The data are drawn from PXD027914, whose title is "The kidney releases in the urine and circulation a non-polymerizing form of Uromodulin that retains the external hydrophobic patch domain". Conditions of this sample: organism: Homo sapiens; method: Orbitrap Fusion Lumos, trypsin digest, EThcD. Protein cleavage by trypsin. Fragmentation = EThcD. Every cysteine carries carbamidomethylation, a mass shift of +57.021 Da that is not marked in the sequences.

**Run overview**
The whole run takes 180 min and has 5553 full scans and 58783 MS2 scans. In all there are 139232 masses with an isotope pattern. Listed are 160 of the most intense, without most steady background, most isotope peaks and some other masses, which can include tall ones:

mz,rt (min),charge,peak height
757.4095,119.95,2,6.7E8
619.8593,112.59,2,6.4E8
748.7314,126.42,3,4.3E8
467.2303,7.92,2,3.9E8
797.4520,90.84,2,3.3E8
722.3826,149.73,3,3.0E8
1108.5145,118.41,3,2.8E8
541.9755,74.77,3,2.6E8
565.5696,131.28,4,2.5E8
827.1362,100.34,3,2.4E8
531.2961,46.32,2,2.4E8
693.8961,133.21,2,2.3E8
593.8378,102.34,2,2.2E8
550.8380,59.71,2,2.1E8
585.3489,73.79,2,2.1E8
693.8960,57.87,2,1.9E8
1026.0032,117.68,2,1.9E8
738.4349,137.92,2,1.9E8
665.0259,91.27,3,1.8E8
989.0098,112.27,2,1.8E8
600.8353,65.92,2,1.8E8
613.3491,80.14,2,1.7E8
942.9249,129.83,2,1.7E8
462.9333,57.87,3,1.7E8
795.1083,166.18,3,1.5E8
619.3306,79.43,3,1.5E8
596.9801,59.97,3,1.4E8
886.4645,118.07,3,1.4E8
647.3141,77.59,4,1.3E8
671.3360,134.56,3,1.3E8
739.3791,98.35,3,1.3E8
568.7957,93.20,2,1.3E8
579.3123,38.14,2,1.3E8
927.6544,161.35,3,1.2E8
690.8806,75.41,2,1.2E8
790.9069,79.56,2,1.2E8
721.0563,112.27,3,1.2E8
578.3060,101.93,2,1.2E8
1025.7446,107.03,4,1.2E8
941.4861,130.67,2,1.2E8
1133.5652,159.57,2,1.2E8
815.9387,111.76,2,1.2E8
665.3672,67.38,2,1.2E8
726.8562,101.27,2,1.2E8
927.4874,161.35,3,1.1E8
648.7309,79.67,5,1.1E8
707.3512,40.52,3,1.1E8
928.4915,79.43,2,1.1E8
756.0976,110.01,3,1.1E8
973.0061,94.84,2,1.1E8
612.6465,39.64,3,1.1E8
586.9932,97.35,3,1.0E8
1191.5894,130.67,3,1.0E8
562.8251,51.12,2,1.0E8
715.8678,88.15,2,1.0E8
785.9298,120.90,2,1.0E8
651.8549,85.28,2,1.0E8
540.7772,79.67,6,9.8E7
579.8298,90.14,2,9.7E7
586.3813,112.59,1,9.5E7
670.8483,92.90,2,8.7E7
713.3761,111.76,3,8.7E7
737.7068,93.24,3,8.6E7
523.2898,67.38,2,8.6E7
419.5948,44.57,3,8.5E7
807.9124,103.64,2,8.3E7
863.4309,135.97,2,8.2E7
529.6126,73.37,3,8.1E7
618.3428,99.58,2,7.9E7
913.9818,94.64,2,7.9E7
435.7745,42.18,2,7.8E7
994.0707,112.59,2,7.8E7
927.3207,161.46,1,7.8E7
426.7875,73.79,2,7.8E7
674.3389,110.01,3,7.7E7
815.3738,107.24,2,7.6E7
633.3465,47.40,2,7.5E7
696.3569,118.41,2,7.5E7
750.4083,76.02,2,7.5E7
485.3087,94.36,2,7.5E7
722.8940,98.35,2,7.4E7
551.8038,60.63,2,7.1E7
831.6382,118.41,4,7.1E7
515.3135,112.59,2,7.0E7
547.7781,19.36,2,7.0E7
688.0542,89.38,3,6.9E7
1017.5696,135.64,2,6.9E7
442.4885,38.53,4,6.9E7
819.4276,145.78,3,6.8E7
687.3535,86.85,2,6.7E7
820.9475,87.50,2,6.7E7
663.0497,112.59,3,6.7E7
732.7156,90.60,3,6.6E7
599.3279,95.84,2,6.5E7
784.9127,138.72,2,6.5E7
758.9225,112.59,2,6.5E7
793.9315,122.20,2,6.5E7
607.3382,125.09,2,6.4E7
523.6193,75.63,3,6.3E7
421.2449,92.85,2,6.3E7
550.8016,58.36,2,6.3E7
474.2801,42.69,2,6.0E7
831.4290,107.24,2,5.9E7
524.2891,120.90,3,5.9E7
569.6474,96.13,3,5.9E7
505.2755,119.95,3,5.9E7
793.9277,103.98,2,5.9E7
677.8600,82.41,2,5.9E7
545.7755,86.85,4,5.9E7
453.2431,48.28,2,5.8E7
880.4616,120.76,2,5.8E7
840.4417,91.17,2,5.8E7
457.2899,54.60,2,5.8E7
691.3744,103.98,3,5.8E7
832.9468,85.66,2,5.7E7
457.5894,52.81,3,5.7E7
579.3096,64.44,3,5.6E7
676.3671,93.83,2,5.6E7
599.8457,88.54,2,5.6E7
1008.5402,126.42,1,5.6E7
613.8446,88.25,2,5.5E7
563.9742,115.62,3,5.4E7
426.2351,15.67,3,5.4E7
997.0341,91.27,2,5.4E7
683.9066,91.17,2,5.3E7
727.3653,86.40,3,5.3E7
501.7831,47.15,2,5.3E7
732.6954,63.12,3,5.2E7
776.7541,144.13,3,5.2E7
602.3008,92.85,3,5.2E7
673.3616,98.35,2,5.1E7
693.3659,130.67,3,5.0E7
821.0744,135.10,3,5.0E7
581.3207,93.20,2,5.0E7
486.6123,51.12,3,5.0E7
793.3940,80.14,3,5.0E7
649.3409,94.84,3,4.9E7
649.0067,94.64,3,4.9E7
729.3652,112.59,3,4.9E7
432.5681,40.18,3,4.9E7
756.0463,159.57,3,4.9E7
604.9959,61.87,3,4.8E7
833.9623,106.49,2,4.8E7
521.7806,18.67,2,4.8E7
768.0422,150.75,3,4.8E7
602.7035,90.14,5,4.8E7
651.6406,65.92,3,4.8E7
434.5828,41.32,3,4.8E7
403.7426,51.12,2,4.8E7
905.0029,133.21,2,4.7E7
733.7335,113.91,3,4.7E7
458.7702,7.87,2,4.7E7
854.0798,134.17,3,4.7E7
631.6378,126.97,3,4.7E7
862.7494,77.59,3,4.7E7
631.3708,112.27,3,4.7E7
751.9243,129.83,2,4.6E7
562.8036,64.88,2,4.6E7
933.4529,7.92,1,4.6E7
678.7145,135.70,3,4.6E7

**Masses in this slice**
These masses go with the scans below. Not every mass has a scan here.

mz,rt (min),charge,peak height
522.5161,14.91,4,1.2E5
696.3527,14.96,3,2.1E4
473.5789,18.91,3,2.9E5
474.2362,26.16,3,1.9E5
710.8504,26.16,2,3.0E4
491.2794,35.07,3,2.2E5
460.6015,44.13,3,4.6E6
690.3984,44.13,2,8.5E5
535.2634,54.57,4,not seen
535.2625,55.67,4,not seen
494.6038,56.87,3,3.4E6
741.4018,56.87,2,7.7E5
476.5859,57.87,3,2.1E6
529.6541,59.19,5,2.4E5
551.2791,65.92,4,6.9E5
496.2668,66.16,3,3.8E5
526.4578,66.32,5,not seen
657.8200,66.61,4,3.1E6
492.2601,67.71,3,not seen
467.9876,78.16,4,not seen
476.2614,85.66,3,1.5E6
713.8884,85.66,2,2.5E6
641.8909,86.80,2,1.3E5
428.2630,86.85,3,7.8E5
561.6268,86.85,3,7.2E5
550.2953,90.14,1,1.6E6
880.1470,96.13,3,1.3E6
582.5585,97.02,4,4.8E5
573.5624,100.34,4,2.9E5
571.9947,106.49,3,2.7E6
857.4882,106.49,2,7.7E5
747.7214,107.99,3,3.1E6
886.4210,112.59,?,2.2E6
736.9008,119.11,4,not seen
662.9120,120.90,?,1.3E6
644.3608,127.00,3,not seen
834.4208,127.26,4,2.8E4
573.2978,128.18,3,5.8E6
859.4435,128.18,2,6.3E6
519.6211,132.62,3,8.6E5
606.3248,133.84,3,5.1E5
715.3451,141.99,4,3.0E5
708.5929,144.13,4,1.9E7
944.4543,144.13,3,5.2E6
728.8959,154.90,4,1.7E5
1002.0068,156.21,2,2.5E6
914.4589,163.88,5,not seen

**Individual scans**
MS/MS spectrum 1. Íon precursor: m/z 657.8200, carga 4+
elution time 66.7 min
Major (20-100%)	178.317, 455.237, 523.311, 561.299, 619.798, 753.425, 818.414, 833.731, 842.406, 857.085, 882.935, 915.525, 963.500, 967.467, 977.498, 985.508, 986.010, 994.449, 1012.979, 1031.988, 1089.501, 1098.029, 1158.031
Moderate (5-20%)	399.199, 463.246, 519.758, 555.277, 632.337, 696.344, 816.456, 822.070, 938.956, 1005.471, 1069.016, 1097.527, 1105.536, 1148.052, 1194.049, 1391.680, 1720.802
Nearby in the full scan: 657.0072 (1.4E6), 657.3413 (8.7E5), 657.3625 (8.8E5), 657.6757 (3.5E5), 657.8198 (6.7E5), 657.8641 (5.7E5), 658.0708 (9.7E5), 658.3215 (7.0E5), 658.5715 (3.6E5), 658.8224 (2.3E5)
Best match: SMVTGKDEEAVLNEAERGEDHALK
Chance of being right: 0.99
Explained peaks: z8++ 455.237; y8++ 463.246; z9++ 519.758; z10++ 555.277; z11++ 619.798; z6+ 696.344; z15++ 818.414; c23+++ 833.731; z23+++ 842.406; z16++ 882.935; c17++ 938.956; c18++ 967.467; c9+ 994.449; y18++ 1012.979; c19++ 1031.988; z19++ 1069.016; c20++ 1089.501; z20++ 1097.527; z20++ iso1 1098.029; y20++ 1105.536; z21++ 1148.052; c21++ 1158.031; c13+ 1391.680; c16+ 1720.802
Probable co-eluting peptide: ANNVVAIAGIDTR/2 at m/z 657.36, with b4+ 399.199; y5+ 561.299; y6+ 632.337; b8+ 753.425; y8+ 816.456; y9+ 915.525

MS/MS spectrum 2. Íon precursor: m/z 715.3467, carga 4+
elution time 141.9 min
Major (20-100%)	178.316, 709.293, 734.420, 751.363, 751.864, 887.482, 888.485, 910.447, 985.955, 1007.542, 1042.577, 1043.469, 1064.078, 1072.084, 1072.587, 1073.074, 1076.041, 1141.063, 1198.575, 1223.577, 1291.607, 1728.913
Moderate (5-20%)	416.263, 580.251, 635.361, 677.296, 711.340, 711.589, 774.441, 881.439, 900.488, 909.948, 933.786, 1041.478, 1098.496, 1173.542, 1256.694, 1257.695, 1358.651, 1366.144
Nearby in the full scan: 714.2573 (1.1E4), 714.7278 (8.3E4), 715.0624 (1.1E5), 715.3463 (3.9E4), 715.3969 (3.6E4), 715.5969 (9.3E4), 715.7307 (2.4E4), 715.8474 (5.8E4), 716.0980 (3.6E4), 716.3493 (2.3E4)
Best match: WFNDEKGFGFITPQGGGDDLFVHFK
Chance of being right: 0.90
Explained peaks: c4+ 580.251; c5+ 709.293; z14++ 751.363; z14++ iso1 751.864; z6+ 774.441; z16++ 881.439; y7-H2O+ 887.482; y7-H2O+ iso1 888.485; z17++ 909.948; z17++ iso1 910.447; c18++ 985.955; c8+ 1041.478; c19++ 1043.469; z20++ 1076.041; c9+ 1098.496; c21++ 1173.542; c23++ 1291.607; c11+ 1358.651

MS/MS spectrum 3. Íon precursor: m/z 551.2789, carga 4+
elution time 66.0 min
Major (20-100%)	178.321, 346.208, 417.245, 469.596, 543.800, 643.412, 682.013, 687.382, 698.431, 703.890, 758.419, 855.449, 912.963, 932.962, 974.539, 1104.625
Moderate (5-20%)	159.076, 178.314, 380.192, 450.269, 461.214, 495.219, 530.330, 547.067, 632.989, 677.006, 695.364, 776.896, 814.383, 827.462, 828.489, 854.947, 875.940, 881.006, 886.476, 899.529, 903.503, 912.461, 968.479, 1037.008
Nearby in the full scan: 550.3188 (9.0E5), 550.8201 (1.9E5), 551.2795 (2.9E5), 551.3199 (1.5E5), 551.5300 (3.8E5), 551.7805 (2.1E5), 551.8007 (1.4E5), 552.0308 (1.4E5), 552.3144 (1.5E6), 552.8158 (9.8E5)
Best match: SAFGDRYSPLAQITPENAHK
Chance of being right: 0.99
Explained peaks: b2+ 159.076; c4+ 380.192; c5+ 495.219; y17+++ 632.989; y18+++ 682.013; z13++ 695.364; z14++ 776.896; c7+ 814.383; z15++ 854.947; z15++ iso1 855.449; c16++ 875.940; z16++ 912.461; z16++ iso1 912.963; c17++ 932.962; c18++ 968.479; c19++ 1037.008

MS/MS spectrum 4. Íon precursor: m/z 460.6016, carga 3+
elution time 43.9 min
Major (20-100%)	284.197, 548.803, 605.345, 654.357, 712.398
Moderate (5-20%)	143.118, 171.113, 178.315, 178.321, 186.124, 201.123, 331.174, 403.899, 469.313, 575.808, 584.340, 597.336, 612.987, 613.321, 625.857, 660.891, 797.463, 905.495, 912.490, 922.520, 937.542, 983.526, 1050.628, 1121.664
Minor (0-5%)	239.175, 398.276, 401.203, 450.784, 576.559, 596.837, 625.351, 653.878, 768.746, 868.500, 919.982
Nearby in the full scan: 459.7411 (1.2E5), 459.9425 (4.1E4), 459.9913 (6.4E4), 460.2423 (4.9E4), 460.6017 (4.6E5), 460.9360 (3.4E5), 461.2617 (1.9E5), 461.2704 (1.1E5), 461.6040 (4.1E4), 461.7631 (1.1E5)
Best match: GLLPADQKPLAEK
Chance of being right: 0.99
Explained peaks: a2+ 143.118; b2+ 171.113; b3+ 284.197; z3+ 331.174; c4+ 398.276; y11+++ 403.899; c5+ 469.313; y10++ 548.803; c6+ 584.340; y11-NH3++ 596.837; z11++ 597.336; y11++ 605.345; c12++ 625.857; z12++ 653.878; c7+ 712.398; z7+ 797.463; z8+ 912.490; c9+ 937.542; z9+ 983.526; c10+ 1050.628; c11+ 1121.664

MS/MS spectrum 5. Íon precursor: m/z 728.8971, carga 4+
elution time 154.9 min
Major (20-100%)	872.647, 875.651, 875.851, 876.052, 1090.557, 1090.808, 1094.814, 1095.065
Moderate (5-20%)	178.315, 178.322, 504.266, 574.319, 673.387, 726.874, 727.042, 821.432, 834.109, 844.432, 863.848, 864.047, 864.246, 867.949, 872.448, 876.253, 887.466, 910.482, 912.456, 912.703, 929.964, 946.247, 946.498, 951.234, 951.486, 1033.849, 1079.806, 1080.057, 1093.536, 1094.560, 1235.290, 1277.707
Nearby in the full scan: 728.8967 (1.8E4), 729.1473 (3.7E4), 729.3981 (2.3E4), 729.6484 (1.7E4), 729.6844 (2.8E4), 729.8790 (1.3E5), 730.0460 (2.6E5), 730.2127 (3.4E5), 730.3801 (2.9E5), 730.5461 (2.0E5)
Best match: ALDLPITPAEFLEIREPLMSERFPK
Chance of being right: 0.60
Close rivals: something unlisted (0.40)
Explained peaks: y8++ 504.266; y21+++ 834.109; y15++ 946.498; y18++ 1095.065

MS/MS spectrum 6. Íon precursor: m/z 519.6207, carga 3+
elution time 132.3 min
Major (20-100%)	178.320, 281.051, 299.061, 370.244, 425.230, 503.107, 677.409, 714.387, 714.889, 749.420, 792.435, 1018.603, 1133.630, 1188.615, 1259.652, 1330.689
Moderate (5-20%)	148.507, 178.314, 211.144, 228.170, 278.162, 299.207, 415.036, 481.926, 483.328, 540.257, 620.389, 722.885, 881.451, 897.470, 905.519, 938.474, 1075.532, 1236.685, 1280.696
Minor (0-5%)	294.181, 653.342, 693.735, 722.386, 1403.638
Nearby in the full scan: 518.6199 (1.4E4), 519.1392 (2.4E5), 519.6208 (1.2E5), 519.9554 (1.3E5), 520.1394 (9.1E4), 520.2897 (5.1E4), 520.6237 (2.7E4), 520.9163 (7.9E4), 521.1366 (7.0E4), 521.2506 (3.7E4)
Best match: LPAALHGDLLDFFK
Chance of being right: 0.99
Explained peaks: b2+ 211.144; c2+ 228.170; z2+ 278.162; y2+ 294.181; c3+ 299.207; c4+ 370.244; z3+ 425.230; y13+++ 481.926; c5+ 483.328; z4+ 540.257; c6+ 620.389; z5+ 653.342; c7+ 677.409; c13++ 714.387; c13++ iso1 714.889; y13++ 722.386; y13++ iso1 722.885; c8+ 792.435; z7+ 881.451; y7+ 897.470; c9+ 905.519; z8+ 938.474; c10+ 1018.603; z9+ 1075.532; c11+ 1133.630; z10+ 1188.615; z11+ 1259.652; c12+ 1280.696; z12+ 1330.689

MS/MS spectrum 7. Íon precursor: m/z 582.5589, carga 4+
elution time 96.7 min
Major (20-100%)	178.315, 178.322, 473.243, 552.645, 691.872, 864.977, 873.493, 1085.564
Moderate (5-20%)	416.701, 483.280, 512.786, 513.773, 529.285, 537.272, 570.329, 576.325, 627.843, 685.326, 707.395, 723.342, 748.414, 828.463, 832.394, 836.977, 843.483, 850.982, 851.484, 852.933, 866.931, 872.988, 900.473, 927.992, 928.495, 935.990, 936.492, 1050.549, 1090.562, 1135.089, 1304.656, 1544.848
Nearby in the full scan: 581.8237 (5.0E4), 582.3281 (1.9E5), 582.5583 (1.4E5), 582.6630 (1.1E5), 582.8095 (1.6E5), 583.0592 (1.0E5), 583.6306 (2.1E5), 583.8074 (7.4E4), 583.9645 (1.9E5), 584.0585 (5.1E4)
Best match: RGNEDIFLQDVEPLRAEVAR
Chance of being right: 0.90
Explained peaks: b7++ 416.701; b8++ 473.243; z9++ 512.786; z5+ 529.285; b9++ 537.272; y10++ 570.329; y11++ 627.843; b6+ 685.326; y12++ 691.872; y13++ 748.414; b7+ 832.394; c15++ 900.473; z16++ 927.992; z16++ iso1 928.495; c19++ 1085.564; c9+ 1090.562; c11+ 1304.656

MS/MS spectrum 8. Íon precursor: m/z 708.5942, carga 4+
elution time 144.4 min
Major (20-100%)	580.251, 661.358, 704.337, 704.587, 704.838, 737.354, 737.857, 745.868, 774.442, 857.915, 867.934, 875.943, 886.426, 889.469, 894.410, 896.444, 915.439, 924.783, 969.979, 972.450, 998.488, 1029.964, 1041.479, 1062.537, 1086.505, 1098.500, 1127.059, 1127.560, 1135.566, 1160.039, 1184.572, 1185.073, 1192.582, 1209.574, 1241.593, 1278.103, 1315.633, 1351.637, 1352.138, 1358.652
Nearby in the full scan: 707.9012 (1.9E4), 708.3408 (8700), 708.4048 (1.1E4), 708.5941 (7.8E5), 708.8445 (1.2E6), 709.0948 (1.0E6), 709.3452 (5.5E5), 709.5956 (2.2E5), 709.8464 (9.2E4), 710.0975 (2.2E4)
Best match: WFNDEKGFGFITPTGGGDDLFVHFK
Chance of being right: 0.99
Explained peaks: c4+ 580.251; z5+ 661.358; prec-NH3++++ 704.337; prec-NH3++++ iso1 704.587; prec-NH3++++ iso2 704.838; y14-NH3++ 737.354; z14++ 737.857; y14++ 745.868; z6+ 774.442; c15++ 857.915; z16++ 867.934; y16++ 875.943; c16++ 886.426; z7+ 889.469; c7+ 894.410; z17++ 896.444; z18++ 969.979; c18++ 972.450; z19++ 998.488; c19++ 1029.964; c8+ 1041.479; z20++ 1062.537; c20++ 1086.505; c9+ 1098.500; z21++ 1127.059; z21++ iso1 1127.560; c21++ 1160.039; z22++ 1184.572; z22++ iso1 1185.073; y22++ 1192.582; c22++ 1209.574; z23++ 1241.593; c23++ 1278.103; c24++ 1351.637; c24++ iso1 1352.138; c11+ 1358.652

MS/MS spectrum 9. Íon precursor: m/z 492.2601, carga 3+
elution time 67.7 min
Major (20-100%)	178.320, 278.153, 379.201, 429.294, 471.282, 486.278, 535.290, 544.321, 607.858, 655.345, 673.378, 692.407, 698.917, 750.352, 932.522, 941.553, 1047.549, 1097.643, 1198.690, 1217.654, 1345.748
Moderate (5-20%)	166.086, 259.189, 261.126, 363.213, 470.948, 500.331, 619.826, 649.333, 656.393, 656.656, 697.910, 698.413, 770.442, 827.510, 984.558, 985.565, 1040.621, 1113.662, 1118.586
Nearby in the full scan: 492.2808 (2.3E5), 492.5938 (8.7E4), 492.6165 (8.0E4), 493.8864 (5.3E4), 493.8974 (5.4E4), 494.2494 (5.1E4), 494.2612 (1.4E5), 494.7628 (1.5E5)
Best match: PVTVNTLNAENFR
Chance of being right: 0.60
Close rivals: something unlisted (0.40)
Explained peaks: y6+ 750.352

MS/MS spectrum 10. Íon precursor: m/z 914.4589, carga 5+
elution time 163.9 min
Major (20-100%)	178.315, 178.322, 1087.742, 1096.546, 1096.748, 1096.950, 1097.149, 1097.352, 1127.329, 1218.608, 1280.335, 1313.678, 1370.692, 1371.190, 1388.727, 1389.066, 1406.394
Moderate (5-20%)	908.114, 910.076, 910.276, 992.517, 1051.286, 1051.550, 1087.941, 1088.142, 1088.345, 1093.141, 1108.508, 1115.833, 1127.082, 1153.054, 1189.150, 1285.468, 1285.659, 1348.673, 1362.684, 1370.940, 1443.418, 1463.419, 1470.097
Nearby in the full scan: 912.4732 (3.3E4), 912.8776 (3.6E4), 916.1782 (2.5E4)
Best match: not identified

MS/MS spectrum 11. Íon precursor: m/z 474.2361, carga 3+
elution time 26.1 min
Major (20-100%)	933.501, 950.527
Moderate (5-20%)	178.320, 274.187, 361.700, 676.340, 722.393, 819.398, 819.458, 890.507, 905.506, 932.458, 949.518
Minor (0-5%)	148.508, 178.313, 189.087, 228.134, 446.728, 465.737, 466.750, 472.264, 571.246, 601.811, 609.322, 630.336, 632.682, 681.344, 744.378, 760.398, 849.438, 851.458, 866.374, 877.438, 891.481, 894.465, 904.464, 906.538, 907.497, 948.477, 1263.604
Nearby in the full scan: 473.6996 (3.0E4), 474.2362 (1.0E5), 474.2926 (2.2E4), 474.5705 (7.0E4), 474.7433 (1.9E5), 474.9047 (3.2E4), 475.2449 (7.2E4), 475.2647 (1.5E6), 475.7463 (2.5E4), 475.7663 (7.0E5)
Best match: DSHVDSAHLNLGR
Chance of being right: 0.90
Explained peaks: c5+ 571.246; z11++ 601.811; z8+ 851.458; c8+ 866.374; c12+ 1263.604

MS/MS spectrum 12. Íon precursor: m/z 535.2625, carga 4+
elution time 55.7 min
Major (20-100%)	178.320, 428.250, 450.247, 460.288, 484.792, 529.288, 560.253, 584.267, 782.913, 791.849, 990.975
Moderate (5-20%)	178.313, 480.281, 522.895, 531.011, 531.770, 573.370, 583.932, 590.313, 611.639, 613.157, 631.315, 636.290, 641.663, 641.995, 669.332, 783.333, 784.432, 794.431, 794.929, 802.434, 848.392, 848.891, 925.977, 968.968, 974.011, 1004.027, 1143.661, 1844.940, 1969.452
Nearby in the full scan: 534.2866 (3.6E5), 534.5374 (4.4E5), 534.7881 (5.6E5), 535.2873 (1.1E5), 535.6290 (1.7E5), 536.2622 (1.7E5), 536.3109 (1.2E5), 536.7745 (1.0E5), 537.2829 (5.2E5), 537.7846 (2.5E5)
Best match: QGKEDCHGAPLGDAEIALTR
Chance of being right: 0.90
Explained peaks: y4+ 460.288; prec-NH3++++ 531.011; b16+++ 560.253; y5+ 573.370; b17+++ 583.932; b17+++ iso1 584.267; b15++ 783.333; c15++ 791.849; c16++ 848.392; c16++ iso1 848.891; z18++ 968.968; c19++ 990.975

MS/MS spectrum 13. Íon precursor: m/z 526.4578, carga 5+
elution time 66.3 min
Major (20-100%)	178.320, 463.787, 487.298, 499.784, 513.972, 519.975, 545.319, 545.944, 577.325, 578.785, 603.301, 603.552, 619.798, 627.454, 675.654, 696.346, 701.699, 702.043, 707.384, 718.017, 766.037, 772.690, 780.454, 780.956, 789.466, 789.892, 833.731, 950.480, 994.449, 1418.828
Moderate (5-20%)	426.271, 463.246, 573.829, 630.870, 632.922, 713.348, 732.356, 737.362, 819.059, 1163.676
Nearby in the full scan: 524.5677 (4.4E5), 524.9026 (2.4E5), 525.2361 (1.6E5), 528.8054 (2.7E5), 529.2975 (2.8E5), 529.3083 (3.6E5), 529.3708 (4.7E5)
Same neutral mass as scan 1, in a different charge state and at about the same time. Shared peaks include scan 1's c9+, c23+++, y8++, z6+ and z11++.
Best match: SMVTGKDEEAVLNEAERGEDHALK
Chance of being right: 0.90
Explained peaks: y8++ 463.246; z15+++ 545.944; z11++ 619.798; y18+++ 675.654; z6+ 696.346; y20+++ 737.362; c23+++ 833.731; c9+ 994.449

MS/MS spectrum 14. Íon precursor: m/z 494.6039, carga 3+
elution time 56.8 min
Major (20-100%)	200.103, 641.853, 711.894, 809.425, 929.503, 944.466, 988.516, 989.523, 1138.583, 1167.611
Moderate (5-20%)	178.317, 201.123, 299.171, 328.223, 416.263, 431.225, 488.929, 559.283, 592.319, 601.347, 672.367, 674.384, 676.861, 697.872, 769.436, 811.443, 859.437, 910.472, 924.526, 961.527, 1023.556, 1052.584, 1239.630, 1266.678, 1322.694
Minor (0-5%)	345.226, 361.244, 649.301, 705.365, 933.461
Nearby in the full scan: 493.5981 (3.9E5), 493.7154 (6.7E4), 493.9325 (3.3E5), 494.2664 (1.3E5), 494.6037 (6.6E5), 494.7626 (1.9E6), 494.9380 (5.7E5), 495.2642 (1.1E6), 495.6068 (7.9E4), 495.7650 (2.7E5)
Best match: AQVDQLHTLDTLK
Chance of being right: 0.99
Explained peaks: b2+ 200.103; b3+ 299.171; z3+ 345.226; y3+ 361.244; c4+ 431.225; prec-NH3+++ 488.929; c5+ 559.283; y10++ 592.319; y11++ 641.853; c6+ 672.367; z6+ 674.384; c12++ 676.861; z12++ 697.872; c7+ 809.425; z7+ 811.443; c8+ 910.472; z8+ 924.526; b9-H2O+ 988.516; c9+ 1023.556; z9+ 1052.584; c10+ 1138.583; z10+ 1167.611; c11+ 1239.630; z11+ 1266.678

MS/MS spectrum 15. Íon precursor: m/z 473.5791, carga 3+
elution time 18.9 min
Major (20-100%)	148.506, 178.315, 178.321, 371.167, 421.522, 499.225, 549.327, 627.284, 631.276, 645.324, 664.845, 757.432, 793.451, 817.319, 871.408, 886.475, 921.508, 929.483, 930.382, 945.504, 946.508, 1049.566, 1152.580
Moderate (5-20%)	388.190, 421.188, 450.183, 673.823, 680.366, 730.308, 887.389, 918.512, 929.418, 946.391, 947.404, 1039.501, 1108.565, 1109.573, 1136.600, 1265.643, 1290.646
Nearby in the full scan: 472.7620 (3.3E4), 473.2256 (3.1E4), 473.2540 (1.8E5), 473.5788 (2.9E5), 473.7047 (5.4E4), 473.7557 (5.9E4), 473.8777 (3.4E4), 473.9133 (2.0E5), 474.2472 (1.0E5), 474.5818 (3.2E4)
Best match: HESQQLMAPLHK
Chance of being right: 0.99
Explained peaks: c3+ 371.167; c4+ 499.225; z5+ 549.327; c5+ 627.284; c11++ 645.324; z6+ 680.366; z7+ 793.451; c7+ 871.408; z8+ 921.508; c9+ 1039.501; z9+ 1049.566; z10+ 1136.600; c10+ 1152.580; z11+ 1265.643

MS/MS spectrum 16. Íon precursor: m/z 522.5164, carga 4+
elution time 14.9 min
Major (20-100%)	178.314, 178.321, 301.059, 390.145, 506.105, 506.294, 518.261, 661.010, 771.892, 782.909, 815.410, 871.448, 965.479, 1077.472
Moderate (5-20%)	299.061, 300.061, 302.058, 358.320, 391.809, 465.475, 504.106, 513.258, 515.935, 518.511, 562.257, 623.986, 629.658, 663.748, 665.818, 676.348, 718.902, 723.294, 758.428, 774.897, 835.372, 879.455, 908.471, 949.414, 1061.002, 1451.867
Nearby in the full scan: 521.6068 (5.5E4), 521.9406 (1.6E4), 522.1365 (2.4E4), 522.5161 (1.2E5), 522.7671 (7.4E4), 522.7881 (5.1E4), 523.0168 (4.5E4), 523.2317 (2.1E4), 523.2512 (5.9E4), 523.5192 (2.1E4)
Best match: SNQNTCINQRPLVSKGDR
Chance of being right: 0.99
Explained peaks: z9++ 506.294; prec-NH3++++ 518.261; prec-NH3++++ iso1 518.511; c5+ 562.257; z16+++ 623.986; c11++ 665.818; z7+ 758.428; c13++ 771.892; c14++ 815.410; c7+ 835.372; z15++ 871.448; y15++ 879.455; c8+ 949.414; c17++ 965.479; c9+ 1077.472

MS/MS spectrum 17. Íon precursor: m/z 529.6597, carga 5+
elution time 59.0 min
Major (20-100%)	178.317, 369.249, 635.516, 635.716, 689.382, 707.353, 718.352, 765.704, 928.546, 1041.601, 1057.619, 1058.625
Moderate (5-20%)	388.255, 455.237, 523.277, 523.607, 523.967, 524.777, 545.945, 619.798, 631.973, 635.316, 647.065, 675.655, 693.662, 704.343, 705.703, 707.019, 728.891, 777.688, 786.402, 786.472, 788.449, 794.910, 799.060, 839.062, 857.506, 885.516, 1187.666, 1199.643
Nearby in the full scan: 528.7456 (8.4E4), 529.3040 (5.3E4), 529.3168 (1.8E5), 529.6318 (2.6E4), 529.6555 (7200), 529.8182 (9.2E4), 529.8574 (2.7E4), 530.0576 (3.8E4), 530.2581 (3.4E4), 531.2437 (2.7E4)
Compared with scan 13, this peptide measures about 16.01 Da heavier. Recurring here: that scan's y18+++, z11++ and z15+++. Moved by the same mass, divided by the ion's charge: scan 13's c23+++ to 839.062.
Best match: SM[Oxidation]VTGKDEEAVLNEAERGEDHALK
Chance of being right: 0.85
Close rivals: something unlisted (0.15)
Explained peaks: z8++ 455.237; z15+++ 545.945; z11++ 619.798; z17+++ 631.973; y18+++ 675.655; c19+++ 693.662; c13++ 704.343; y19+++ 718.352; z21+++ 765.704; c21+++ 777.688; c23+++ 839.062

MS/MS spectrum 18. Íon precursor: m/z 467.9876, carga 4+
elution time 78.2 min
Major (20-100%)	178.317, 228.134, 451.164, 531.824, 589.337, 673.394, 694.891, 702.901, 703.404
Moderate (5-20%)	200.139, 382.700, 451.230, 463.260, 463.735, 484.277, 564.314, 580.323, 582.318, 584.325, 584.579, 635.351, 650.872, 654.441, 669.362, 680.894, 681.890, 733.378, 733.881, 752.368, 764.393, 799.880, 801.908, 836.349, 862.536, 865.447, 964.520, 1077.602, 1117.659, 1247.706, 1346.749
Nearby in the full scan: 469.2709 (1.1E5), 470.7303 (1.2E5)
Best match: SYHSGASEDLAAAIAHLR
Chance of being right: 0.90
Explained peaks: z11++ 582.318; y13++ 669.362; z15++ 733.378; z15++ iso1 733.881; c16++ 799.880; z16++ 801.908; c8+ 836.349

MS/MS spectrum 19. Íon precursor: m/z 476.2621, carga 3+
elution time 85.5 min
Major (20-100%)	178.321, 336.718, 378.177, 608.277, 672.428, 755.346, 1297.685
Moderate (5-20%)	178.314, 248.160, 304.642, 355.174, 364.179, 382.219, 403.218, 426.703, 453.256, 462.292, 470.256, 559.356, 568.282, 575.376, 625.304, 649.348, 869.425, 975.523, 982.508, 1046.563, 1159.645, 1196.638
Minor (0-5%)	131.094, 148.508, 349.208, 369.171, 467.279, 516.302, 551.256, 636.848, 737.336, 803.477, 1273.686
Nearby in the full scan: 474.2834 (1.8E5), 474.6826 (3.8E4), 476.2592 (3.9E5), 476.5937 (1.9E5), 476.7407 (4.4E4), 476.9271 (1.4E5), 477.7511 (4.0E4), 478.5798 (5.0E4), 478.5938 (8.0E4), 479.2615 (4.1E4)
Best match: HNLADGFPLLTTK
Chance of being right: 0.99
Explained peaks: z1+ 131.094; y2+ 248.160; b6++ 304.642; y6++ 336.718; y3+ 349.208; b7-H2O++ 369.171; b7++ 378.177; c3+ 382.219; b8++ 426.703; c4+ 453.256; y4+ 462.292; prec-H2O+++ 470.256; b5+ 551.256; z5+ 559.356; c5+ 568.282; y5+ 575.376; b6+ 608.277; c6+ 625.304; y12-NH3++ 636.848; c12++ 649.348; y6+ 672.428; b7-H2O+ 737.336; b7+ 755.346; z7+ 803.477; c8+ 869.425; z9+ 975.523; c9+ 982.508; z10+ 1046.563; z11+ 1159.645; c11+ 1196.638; z12+ 1273.686; c12+ 1297.685

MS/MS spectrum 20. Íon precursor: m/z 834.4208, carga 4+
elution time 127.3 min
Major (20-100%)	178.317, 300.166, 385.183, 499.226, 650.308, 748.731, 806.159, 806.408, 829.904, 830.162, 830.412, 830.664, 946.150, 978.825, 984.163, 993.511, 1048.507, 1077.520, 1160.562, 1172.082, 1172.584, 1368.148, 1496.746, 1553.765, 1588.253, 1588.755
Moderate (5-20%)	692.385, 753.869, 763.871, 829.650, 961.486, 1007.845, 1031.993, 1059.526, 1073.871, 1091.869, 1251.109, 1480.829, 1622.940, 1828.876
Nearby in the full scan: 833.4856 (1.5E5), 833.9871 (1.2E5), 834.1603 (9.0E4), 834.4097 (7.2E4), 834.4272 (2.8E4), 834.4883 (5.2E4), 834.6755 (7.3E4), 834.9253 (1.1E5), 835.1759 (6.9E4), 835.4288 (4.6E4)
Best match: not identified

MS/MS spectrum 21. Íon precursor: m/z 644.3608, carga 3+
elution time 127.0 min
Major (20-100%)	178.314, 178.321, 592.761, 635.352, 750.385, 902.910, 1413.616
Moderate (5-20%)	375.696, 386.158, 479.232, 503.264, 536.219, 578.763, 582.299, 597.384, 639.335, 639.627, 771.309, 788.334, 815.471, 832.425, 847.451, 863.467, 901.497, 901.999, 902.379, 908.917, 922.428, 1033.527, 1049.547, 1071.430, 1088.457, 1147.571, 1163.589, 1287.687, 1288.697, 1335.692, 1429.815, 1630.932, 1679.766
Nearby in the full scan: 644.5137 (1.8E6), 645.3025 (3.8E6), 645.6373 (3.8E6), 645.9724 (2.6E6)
Best match: MPGLSTVEGVLAYAGKPIK
Chance of being right: 0.90
Explained peaks: c5+ 503.264; z6+ 597.384; z16++ 815.471; c8+ 832.425; c18++ 901.497; c18++ iso1 901.999; c13+ 1335.692; z14+ 1429.815; z16+H+ 1630.932
Probable co-eluting peptide: THDMNTANWIPDLFMK/3 at m/z 645.30, with y6+ 750.385; b7+ 771.309; y7+ 863.467; y8+ 1049.547; b9+ 1071.430; y9+ 1163.589

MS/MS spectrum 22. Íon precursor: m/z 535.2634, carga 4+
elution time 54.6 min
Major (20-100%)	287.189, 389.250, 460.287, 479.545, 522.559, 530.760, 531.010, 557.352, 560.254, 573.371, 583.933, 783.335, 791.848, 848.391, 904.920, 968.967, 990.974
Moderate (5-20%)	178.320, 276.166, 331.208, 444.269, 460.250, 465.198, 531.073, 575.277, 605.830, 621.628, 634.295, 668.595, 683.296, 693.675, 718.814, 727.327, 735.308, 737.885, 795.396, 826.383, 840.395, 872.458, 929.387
The same precursor as scan 12. Recurring here: scan 12's b16+++, b17+++, c15++, c16++, c19++, y4+, y5+ and z18++.
Best match: QGKEDCHGAPLGDAEIALTR
Chance of being right: 0.99
Explained peaks: y2+ 276.166; y5++ 287.189; c3+ 331.208; y3+ 389.250; z4+ 444.269; c4+ 460.250; y4+ 460.287; c8++ 465.198; b14+++ 479.545; b15+++ 522.559; prec-H2O++++ 530.760; prec-NH3++++ 531.010; z5+ 557.352; b16+++ 560.254; y5+ 573.371; c5+ 575.277; b17+++ 583.933; z12++ 605.830; b18+++ 621.628; c12++ 634.295; b13++ 683.296; b14++ 718.814; c14++ 727.327; c6+ 735.308; b15++ 783.335; c15++ 791.848; z16++ 840.395; c16++ 848.391; z8+ 872.458; z17++ 904.920; c8+ 929.387; z18++ 968.967; c19++ 990.974

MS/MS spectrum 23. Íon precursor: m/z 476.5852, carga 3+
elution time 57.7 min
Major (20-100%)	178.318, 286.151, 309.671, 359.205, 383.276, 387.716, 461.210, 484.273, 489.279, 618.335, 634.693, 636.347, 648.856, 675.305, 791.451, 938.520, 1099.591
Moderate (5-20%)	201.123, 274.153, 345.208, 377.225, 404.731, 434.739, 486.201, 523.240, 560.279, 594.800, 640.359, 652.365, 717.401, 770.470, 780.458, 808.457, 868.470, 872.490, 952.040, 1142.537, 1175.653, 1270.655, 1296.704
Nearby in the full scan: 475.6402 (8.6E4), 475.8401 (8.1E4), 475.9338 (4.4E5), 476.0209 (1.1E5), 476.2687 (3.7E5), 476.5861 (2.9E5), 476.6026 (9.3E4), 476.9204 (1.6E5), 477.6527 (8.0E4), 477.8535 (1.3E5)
Best match: RIIPCLDVDNGR
Chance of being right: 0.99
Explained peaks: b6++ 377.225; b3+ 383.276; b7++ 434.739; y4+ 461.210; b8++ 484.273; internal PCLD 486.201; y9++ 523.240; y5+ 560.279; b5+ 640.359; y6+ 675.305; c6+ 770.470; b7+ 868.470; c9+ 1099.591; z10+ 1142.537; c11+ 1270.655
Probable co-eluting peptide: HPAIQAVGFTGSLK/3 at m/z 475.93, with b6+ 618.335; y6+ 652.365; b7+ 717.401; y8+ 808.457

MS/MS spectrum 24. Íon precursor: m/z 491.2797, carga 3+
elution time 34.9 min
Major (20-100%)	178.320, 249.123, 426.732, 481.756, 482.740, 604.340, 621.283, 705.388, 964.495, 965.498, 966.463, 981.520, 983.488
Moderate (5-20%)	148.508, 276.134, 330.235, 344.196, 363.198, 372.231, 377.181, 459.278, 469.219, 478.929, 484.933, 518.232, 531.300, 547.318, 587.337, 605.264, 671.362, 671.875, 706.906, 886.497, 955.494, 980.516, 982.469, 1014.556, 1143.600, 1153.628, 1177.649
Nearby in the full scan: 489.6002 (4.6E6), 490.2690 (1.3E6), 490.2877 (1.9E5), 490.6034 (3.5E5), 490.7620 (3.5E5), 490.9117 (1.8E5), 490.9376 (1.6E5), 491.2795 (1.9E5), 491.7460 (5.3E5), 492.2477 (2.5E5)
Best match: RREQEILDTALK
Chance of being right: 0.90
Explained peaks: c2+ 330.235; y9+++ 344.196; c3+ 459.278; c4+ 587.337; c11++ 671.875; z8+ 886.497; z9+ 1014.556; z10+ 1143.600

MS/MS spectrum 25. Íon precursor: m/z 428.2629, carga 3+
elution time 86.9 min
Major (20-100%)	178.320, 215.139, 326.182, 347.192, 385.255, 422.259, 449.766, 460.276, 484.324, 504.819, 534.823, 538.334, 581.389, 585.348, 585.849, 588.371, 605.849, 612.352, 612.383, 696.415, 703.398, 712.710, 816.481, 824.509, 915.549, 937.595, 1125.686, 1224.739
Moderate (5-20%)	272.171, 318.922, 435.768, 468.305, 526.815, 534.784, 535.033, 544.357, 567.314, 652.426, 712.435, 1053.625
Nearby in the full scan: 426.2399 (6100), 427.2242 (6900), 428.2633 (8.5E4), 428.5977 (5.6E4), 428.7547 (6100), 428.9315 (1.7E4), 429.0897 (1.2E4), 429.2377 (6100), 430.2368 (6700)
Best match: LTDLKDLVLPR
Chance of being right: 0.99
Explained peaks: b2+ 215.139; y2+ 272.171; c3+ 347.192; y3+ 385.255; prec-H2O+++ 422.259; b8++ 449.766; c4+ 460.276; z4+ 468.305; y4+ 484.324; z9++ 526.815; y9++ 534.823; z5+ 581.389; y10++ 585.348; y10++ iso1 585.849; c5+ 588.371; z6+ 696.415; c6+ 703.398; y6+ 712.435; c7+ 816.481; z7+ 824.509; c8+ 915.549; z8+ 937.595; z9+H+ 1053.625; c10+ 1125.686

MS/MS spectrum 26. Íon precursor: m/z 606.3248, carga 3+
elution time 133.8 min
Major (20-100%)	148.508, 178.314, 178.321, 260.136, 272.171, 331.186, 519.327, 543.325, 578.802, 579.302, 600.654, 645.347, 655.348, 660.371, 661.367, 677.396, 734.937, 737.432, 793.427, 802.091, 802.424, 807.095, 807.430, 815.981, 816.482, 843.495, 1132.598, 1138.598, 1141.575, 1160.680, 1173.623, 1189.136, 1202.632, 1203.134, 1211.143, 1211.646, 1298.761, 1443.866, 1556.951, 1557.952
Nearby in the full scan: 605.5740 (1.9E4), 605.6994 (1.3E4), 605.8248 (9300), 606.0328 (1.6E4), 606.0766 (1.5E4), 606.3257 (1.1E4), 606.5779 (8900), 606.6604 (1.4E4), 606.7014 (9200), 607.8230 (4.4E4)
Best match: FTVLAQNPDGIFEIPR
Chance of being right: 0.60
Close rivals: something unlisted (0.40)
Explained peaks: y2+ 272.171; y5++ 331.186; y10++ 579.302; prec-NH3+++ 600.654; z5+ 645.347; b6+ 660.371; y5+ 661.367; c6+ 677.396; z10+ 1141.575; c11+ 1173.623

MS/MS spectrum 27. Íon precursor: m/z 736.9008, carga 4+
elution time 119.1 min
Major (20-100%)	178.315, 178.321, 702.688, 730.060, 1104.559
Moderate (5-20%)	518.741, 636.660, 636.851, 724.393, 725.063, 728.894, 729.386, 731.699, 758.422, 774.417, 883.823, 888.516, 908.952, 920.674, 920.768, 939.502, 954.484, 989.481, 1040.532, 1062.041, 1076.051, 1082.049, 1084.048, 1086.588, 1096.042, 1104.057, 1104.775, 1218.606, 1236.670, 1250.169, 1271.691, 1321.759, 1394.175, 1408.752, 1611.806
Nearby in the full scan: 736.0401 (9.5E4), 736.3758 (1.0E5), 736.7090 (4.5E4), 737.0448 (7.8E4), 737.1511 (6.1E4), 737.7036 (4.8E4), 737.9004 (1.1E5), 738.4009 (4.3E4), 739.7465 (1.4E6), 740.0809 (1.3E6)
Best match: ILGM[Oxidation]VPHATIVGVKPIDDWQPVAAAAMK
Chance of being right: 0.60
Close rivals: something unlisted (0.40)
Explained peaks: y8+ 758.422; y18-H2O++ 939.502; c24++ 1271.691; c13+ 1321.759

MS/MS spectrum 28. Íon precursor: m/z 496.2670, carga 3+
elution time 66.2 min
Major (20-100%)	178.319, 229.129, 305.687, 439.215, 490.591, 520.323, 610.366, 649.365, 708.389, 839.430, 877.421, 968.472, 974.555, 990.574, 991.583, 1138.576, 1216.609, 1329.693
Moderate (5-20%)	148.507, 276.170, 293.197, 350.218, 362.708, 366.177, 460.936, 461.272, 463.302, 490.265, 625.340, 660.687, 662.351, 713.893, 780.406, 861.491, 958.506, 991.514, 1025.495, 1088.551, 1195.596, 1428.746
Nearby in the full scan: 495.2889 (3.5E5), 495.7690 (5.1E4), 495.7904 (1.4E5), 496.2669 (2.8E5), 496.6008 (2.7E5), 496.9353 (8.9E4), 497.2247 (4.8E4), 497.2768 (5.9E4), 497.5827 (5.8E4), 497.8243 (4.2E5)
Best match: FKGLGEMNPPQLR
Chance of being right: 0.99
Explained peaks: b2+ 276.170; c2+ 293.197; y5++ 305.687; c3+ 350.218; y6++ 362.708; b8++ 439.215; c4+ 463.302; prec-H2O+++ 490.265; prec-NH3+++ 490.591; c5+ 520.323; y5+ 610.366; c6+ 649.365; z12++ 662.351; z6+ 708.389; c7+ 780.406; z7+ 839.430; b8+ 877.421; z8+ 968.472; z9+ 1025.495; c10+ 1088.551; z10+ 1138.576; z11+ 1195.596; c11+ 1216.609; c12+ 1329.693

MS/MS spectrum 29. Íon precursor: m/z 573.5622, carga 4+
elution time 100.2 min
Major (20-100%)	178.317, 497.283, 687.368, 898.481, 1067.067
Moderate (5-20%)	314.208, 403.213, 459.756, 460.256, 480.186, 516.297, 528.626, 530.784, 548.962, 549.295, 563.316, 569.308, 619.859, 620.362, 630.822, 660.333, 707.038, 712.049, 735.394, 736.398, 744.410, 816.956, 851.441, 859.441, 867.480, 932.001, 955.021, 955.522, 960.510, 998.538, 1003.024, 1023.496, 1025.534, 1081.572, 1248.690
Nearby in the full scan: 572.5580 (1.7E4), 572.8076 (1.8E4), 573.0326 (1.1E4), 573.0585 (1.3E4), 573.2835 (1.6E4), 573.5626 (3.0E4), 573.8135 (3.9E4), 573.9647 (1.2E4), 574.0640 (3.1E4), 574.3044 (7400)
Best match: AAHSIDLPLIAERVETEGELK
Chance of being right: 0.99
Explained peaks: b8++ 403.213; b9++ 459.756; b9++ iso1 460.256; c5+ 497.283; b10++ 516.297; y14+++ 528.626; y9++ 530.784; prec-NH3++++ 569.308; y11++ 630.822; z6+ 660.333; y12++ 687.368; z20+++ 735.394; c15++ 816.956; c16++ 867.480; z16++ 898.481; c17++ 932.001; z17++ 955.021; z17++ iso1 955.522; c18++ 960.510; z18++ 998.538; z19++ 1067.067; c20++ 1081.572; c12+ 1248.690

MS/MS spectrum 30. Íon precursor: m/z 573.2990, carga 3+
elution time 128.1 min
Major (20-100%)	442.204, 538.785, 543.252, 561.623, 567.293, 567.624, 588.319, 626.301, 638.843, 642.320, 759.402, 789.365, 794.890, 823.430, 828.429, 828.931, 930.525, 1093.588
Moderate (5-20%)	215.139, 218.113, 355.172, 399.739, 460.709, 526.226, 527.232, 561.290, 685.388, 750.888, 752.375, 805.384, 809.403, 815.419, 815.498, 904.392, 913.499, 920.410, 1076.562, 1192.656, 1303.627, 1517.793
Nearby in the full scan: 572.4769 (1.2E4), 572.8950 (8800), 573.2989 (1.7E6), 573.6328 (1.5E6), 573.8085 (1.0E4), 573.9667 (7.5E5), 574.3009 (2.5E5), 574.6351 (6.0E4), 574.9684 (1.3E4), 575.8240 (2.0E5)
Best match: ITTVQAAIDYVTSHQA
Chance of being right: 0.99
Explained peaks: b2+ 215.139; y2+ 218.113; y3+ 355.172; y4+ 442.204; y8++ 460.709; y5-NH3+ 526.226; z5+ 527.232; y5+ 543.252; prec-H2O+++ 567.293; prec-NH3+++ 567.624; z6+ 626.301; y6+ 642.320; b7+ 685.388; b14++ 750.888; y14++ 752.375; c14++ 759.402; z7+ 789.365; z15++ 794.890; y7+ 805.384; c8+ 815.498; c15++ 823.430; z8+ 904.392; b9+ 913.499; y8+ 920.410; c9+ 930.525; b10+ 1076.562; c10+ 1093.588; c11+ 1192.656; y12+ 1303.627; c14+ 1517.793

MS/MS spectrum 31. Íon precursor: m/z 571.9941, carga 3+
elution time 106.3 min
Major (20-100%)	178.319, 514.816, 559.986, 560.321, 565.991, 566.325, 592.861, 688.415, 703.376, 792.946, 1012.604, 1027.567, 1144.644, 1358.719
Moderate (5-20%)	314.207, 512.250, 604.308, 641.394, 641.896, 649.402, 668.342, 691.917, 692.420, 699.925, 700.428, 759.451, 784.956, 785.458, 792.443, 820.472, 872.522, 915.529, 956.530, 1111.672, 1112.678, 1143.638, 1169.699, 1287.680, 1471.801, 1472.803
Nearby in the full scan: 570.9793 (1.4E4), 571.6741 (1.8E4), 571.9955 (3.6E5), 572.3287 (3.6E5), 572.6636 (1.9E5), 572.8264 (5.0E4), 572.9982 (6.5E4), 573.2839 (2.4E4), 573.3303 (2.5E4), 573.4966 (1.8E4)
Best match: EWTLGVRPAYPALLK
Chance of being right: 0.99
Explained peaks: b4-H2O+ 512.250; y9++ 514.816; prec-H2O+++ 565.991; prec-H2O+++ iso1 566.325; y11++ 592.861; c5+ 604.308; z12++ 641.394; z12++ iso1 641.896; y12++ 649.402; b6-H2O+ 668.342; z6+ 688.415; z13++ 691.917; z13++ iso1 692.420; y13++ 699.925; y13++ iso1 700.428; c6+ 703.376; z7+ 759.451; z14++ 784.956; z14++ iso1 785.458; c14++ 792.946; y8+ 872.522; c8+ 956.530; z9+ 1012.604; c9+ 1027.567; z10+ 1111.672; z10+H+ 1112.678; z11+H+ 1169.699; c11+ 1287.680; c12+ 1358.719; c13+ 1471.801; c13+ iso1 1472.803

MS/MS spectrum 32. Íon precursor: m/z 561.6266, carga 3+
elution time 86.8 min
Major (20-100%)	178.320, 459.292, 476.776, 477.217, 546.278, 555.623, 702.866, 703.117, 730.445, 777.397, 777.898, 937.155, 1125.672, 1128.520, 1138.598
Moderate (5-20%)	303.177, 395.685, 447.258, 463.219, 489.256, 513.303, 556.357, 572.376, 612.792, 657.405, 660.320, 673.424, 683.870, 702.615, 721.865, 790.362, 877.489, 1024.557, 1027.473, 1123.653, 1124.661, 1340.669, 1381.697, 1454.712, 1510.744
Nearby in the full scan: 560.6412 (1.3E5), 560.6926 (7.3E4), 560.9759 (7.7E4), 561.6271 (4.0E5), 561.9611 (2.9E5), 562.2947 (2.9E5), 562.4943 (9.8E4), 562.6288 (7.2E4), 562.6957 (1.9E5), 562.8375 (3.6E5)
Best match: REWGNFYGTLVNVK
Chance of being right: 0.99
Explained peaks: c2+ 303.177; b6++ 395.685; y8++ 447.258; y4+ 459.292; b7++ 477.217; c3+ 489.256; c4+ 546.278; prec-H2O+++ 555.623; z5+ 556.357; y5+ 572.376; b10++ 612.792; z6+ 657.405; c5+ 660.320; y6+ 673.424; y7+ 730.445; c13++ 777.397; c13++ iso1 777.898; b6+ 790.362; z8+ 877.489; z9+ 1024.557; c8+ 1027.473; c9+ 1128.520; z10+ 1138.598; c11+ 1340.669; z12+ 1381.697; c12+ 1454.712; z13+ 1510.744

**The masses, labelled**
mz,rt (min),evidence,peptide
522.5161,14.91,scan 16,SNQNTCINQRPLVSKGDR
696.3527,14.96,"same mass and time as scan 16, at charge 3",SNQNTCINQRPLVSKGDR
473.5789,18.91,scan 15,HESQQLMAPLHK
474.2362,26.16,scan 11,DSHVDSAHLNLGR
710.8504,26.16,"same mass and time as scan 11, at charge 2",DSHVDSAHLNLGR
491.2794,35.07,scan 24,RREQEILDTALK
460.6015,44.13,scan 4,GLLPADQKPLAEK
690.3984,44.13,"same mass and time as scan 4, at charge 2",GLLPADQKPLAEK
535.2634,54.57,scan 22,QGKEDCHGAPLGDAEIALTR
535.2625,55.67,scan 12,QGKEDCHGAPLGDAEIALTR
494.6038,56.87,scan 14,AQVDQLHTLDTLK
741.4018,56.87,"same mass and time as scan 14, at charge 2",AQVDQLHTLDTLK
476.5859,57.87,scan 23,RIIPCLDVDNGR
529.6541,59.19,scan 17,SM[Oxidation]VTGKDEEAVLNEAERGEDHALK
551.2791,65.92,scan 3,SAFGDRYSPLAQITPENAHK
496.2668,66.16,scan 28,FKGLGEMNPPQLR
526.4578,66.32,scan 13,SMVTGKDEEAVLNEAERGEDHALK
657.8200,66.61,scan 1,SMVTGKDEEAVLNEAERGEDHALK
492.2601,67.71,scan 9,PVTVNTLNAENFR (uncertain)
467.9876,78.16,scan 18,SYHSGASEDLAAAIAHLR
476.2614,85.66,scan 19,HNLADGFPLLTTK
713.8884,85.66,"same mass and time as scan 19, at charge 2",HNLADGFPLLTTK
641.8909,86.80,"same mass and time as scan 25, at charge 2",LTDLKDLVLPR
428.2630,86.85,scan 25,LTDLKDLVLPR
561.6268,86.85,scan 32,REWGNFYGTLVNVK
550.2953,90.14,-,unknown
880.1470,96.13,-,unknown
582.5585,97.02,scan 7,RGNEDIFLQDVEPLRAEVAR
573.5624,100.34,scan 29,AAHSIDLPLIAERVETEGELK
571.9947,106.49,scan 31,EWTLGVRPAYPALLK
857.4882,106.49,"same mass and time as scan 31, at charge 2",EWTLGVRPAYPALLK
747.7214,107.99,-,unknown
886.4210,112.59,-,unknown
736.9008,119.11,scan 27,ILGM[Oxidation]VPHATIVGVKPIDDWQPVAAAAMK (uncertain)
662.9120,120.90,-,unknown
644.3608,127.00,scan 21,MPGLSTVEGVLAYAGKPIK
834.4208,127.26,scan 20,unknown
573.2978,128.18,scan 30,ITTVQAAIDYVTSHQA
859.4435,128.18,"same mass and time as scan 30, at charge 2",ITTVQAAIDYVTSHQA
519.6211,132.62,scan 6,LPAALHGDLLDFFK
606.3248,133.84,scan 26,FTVLAQNPDGIFEIPR (uncertain)
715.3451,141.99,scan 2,WFNDEKGFGFITPQGGGDDLFVHFK
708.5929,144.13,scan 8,WFNDEKGFGFITPTGGGDDLFVHFK
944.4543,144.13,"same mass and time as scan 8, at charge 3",WFNDEKGFGFITPTGGGDDLFVHFK
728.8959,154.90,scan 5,ALDLPITPAEFLEIREPLMSERFPK (uncertain)
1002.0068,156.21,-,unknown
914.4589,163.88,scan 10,unknown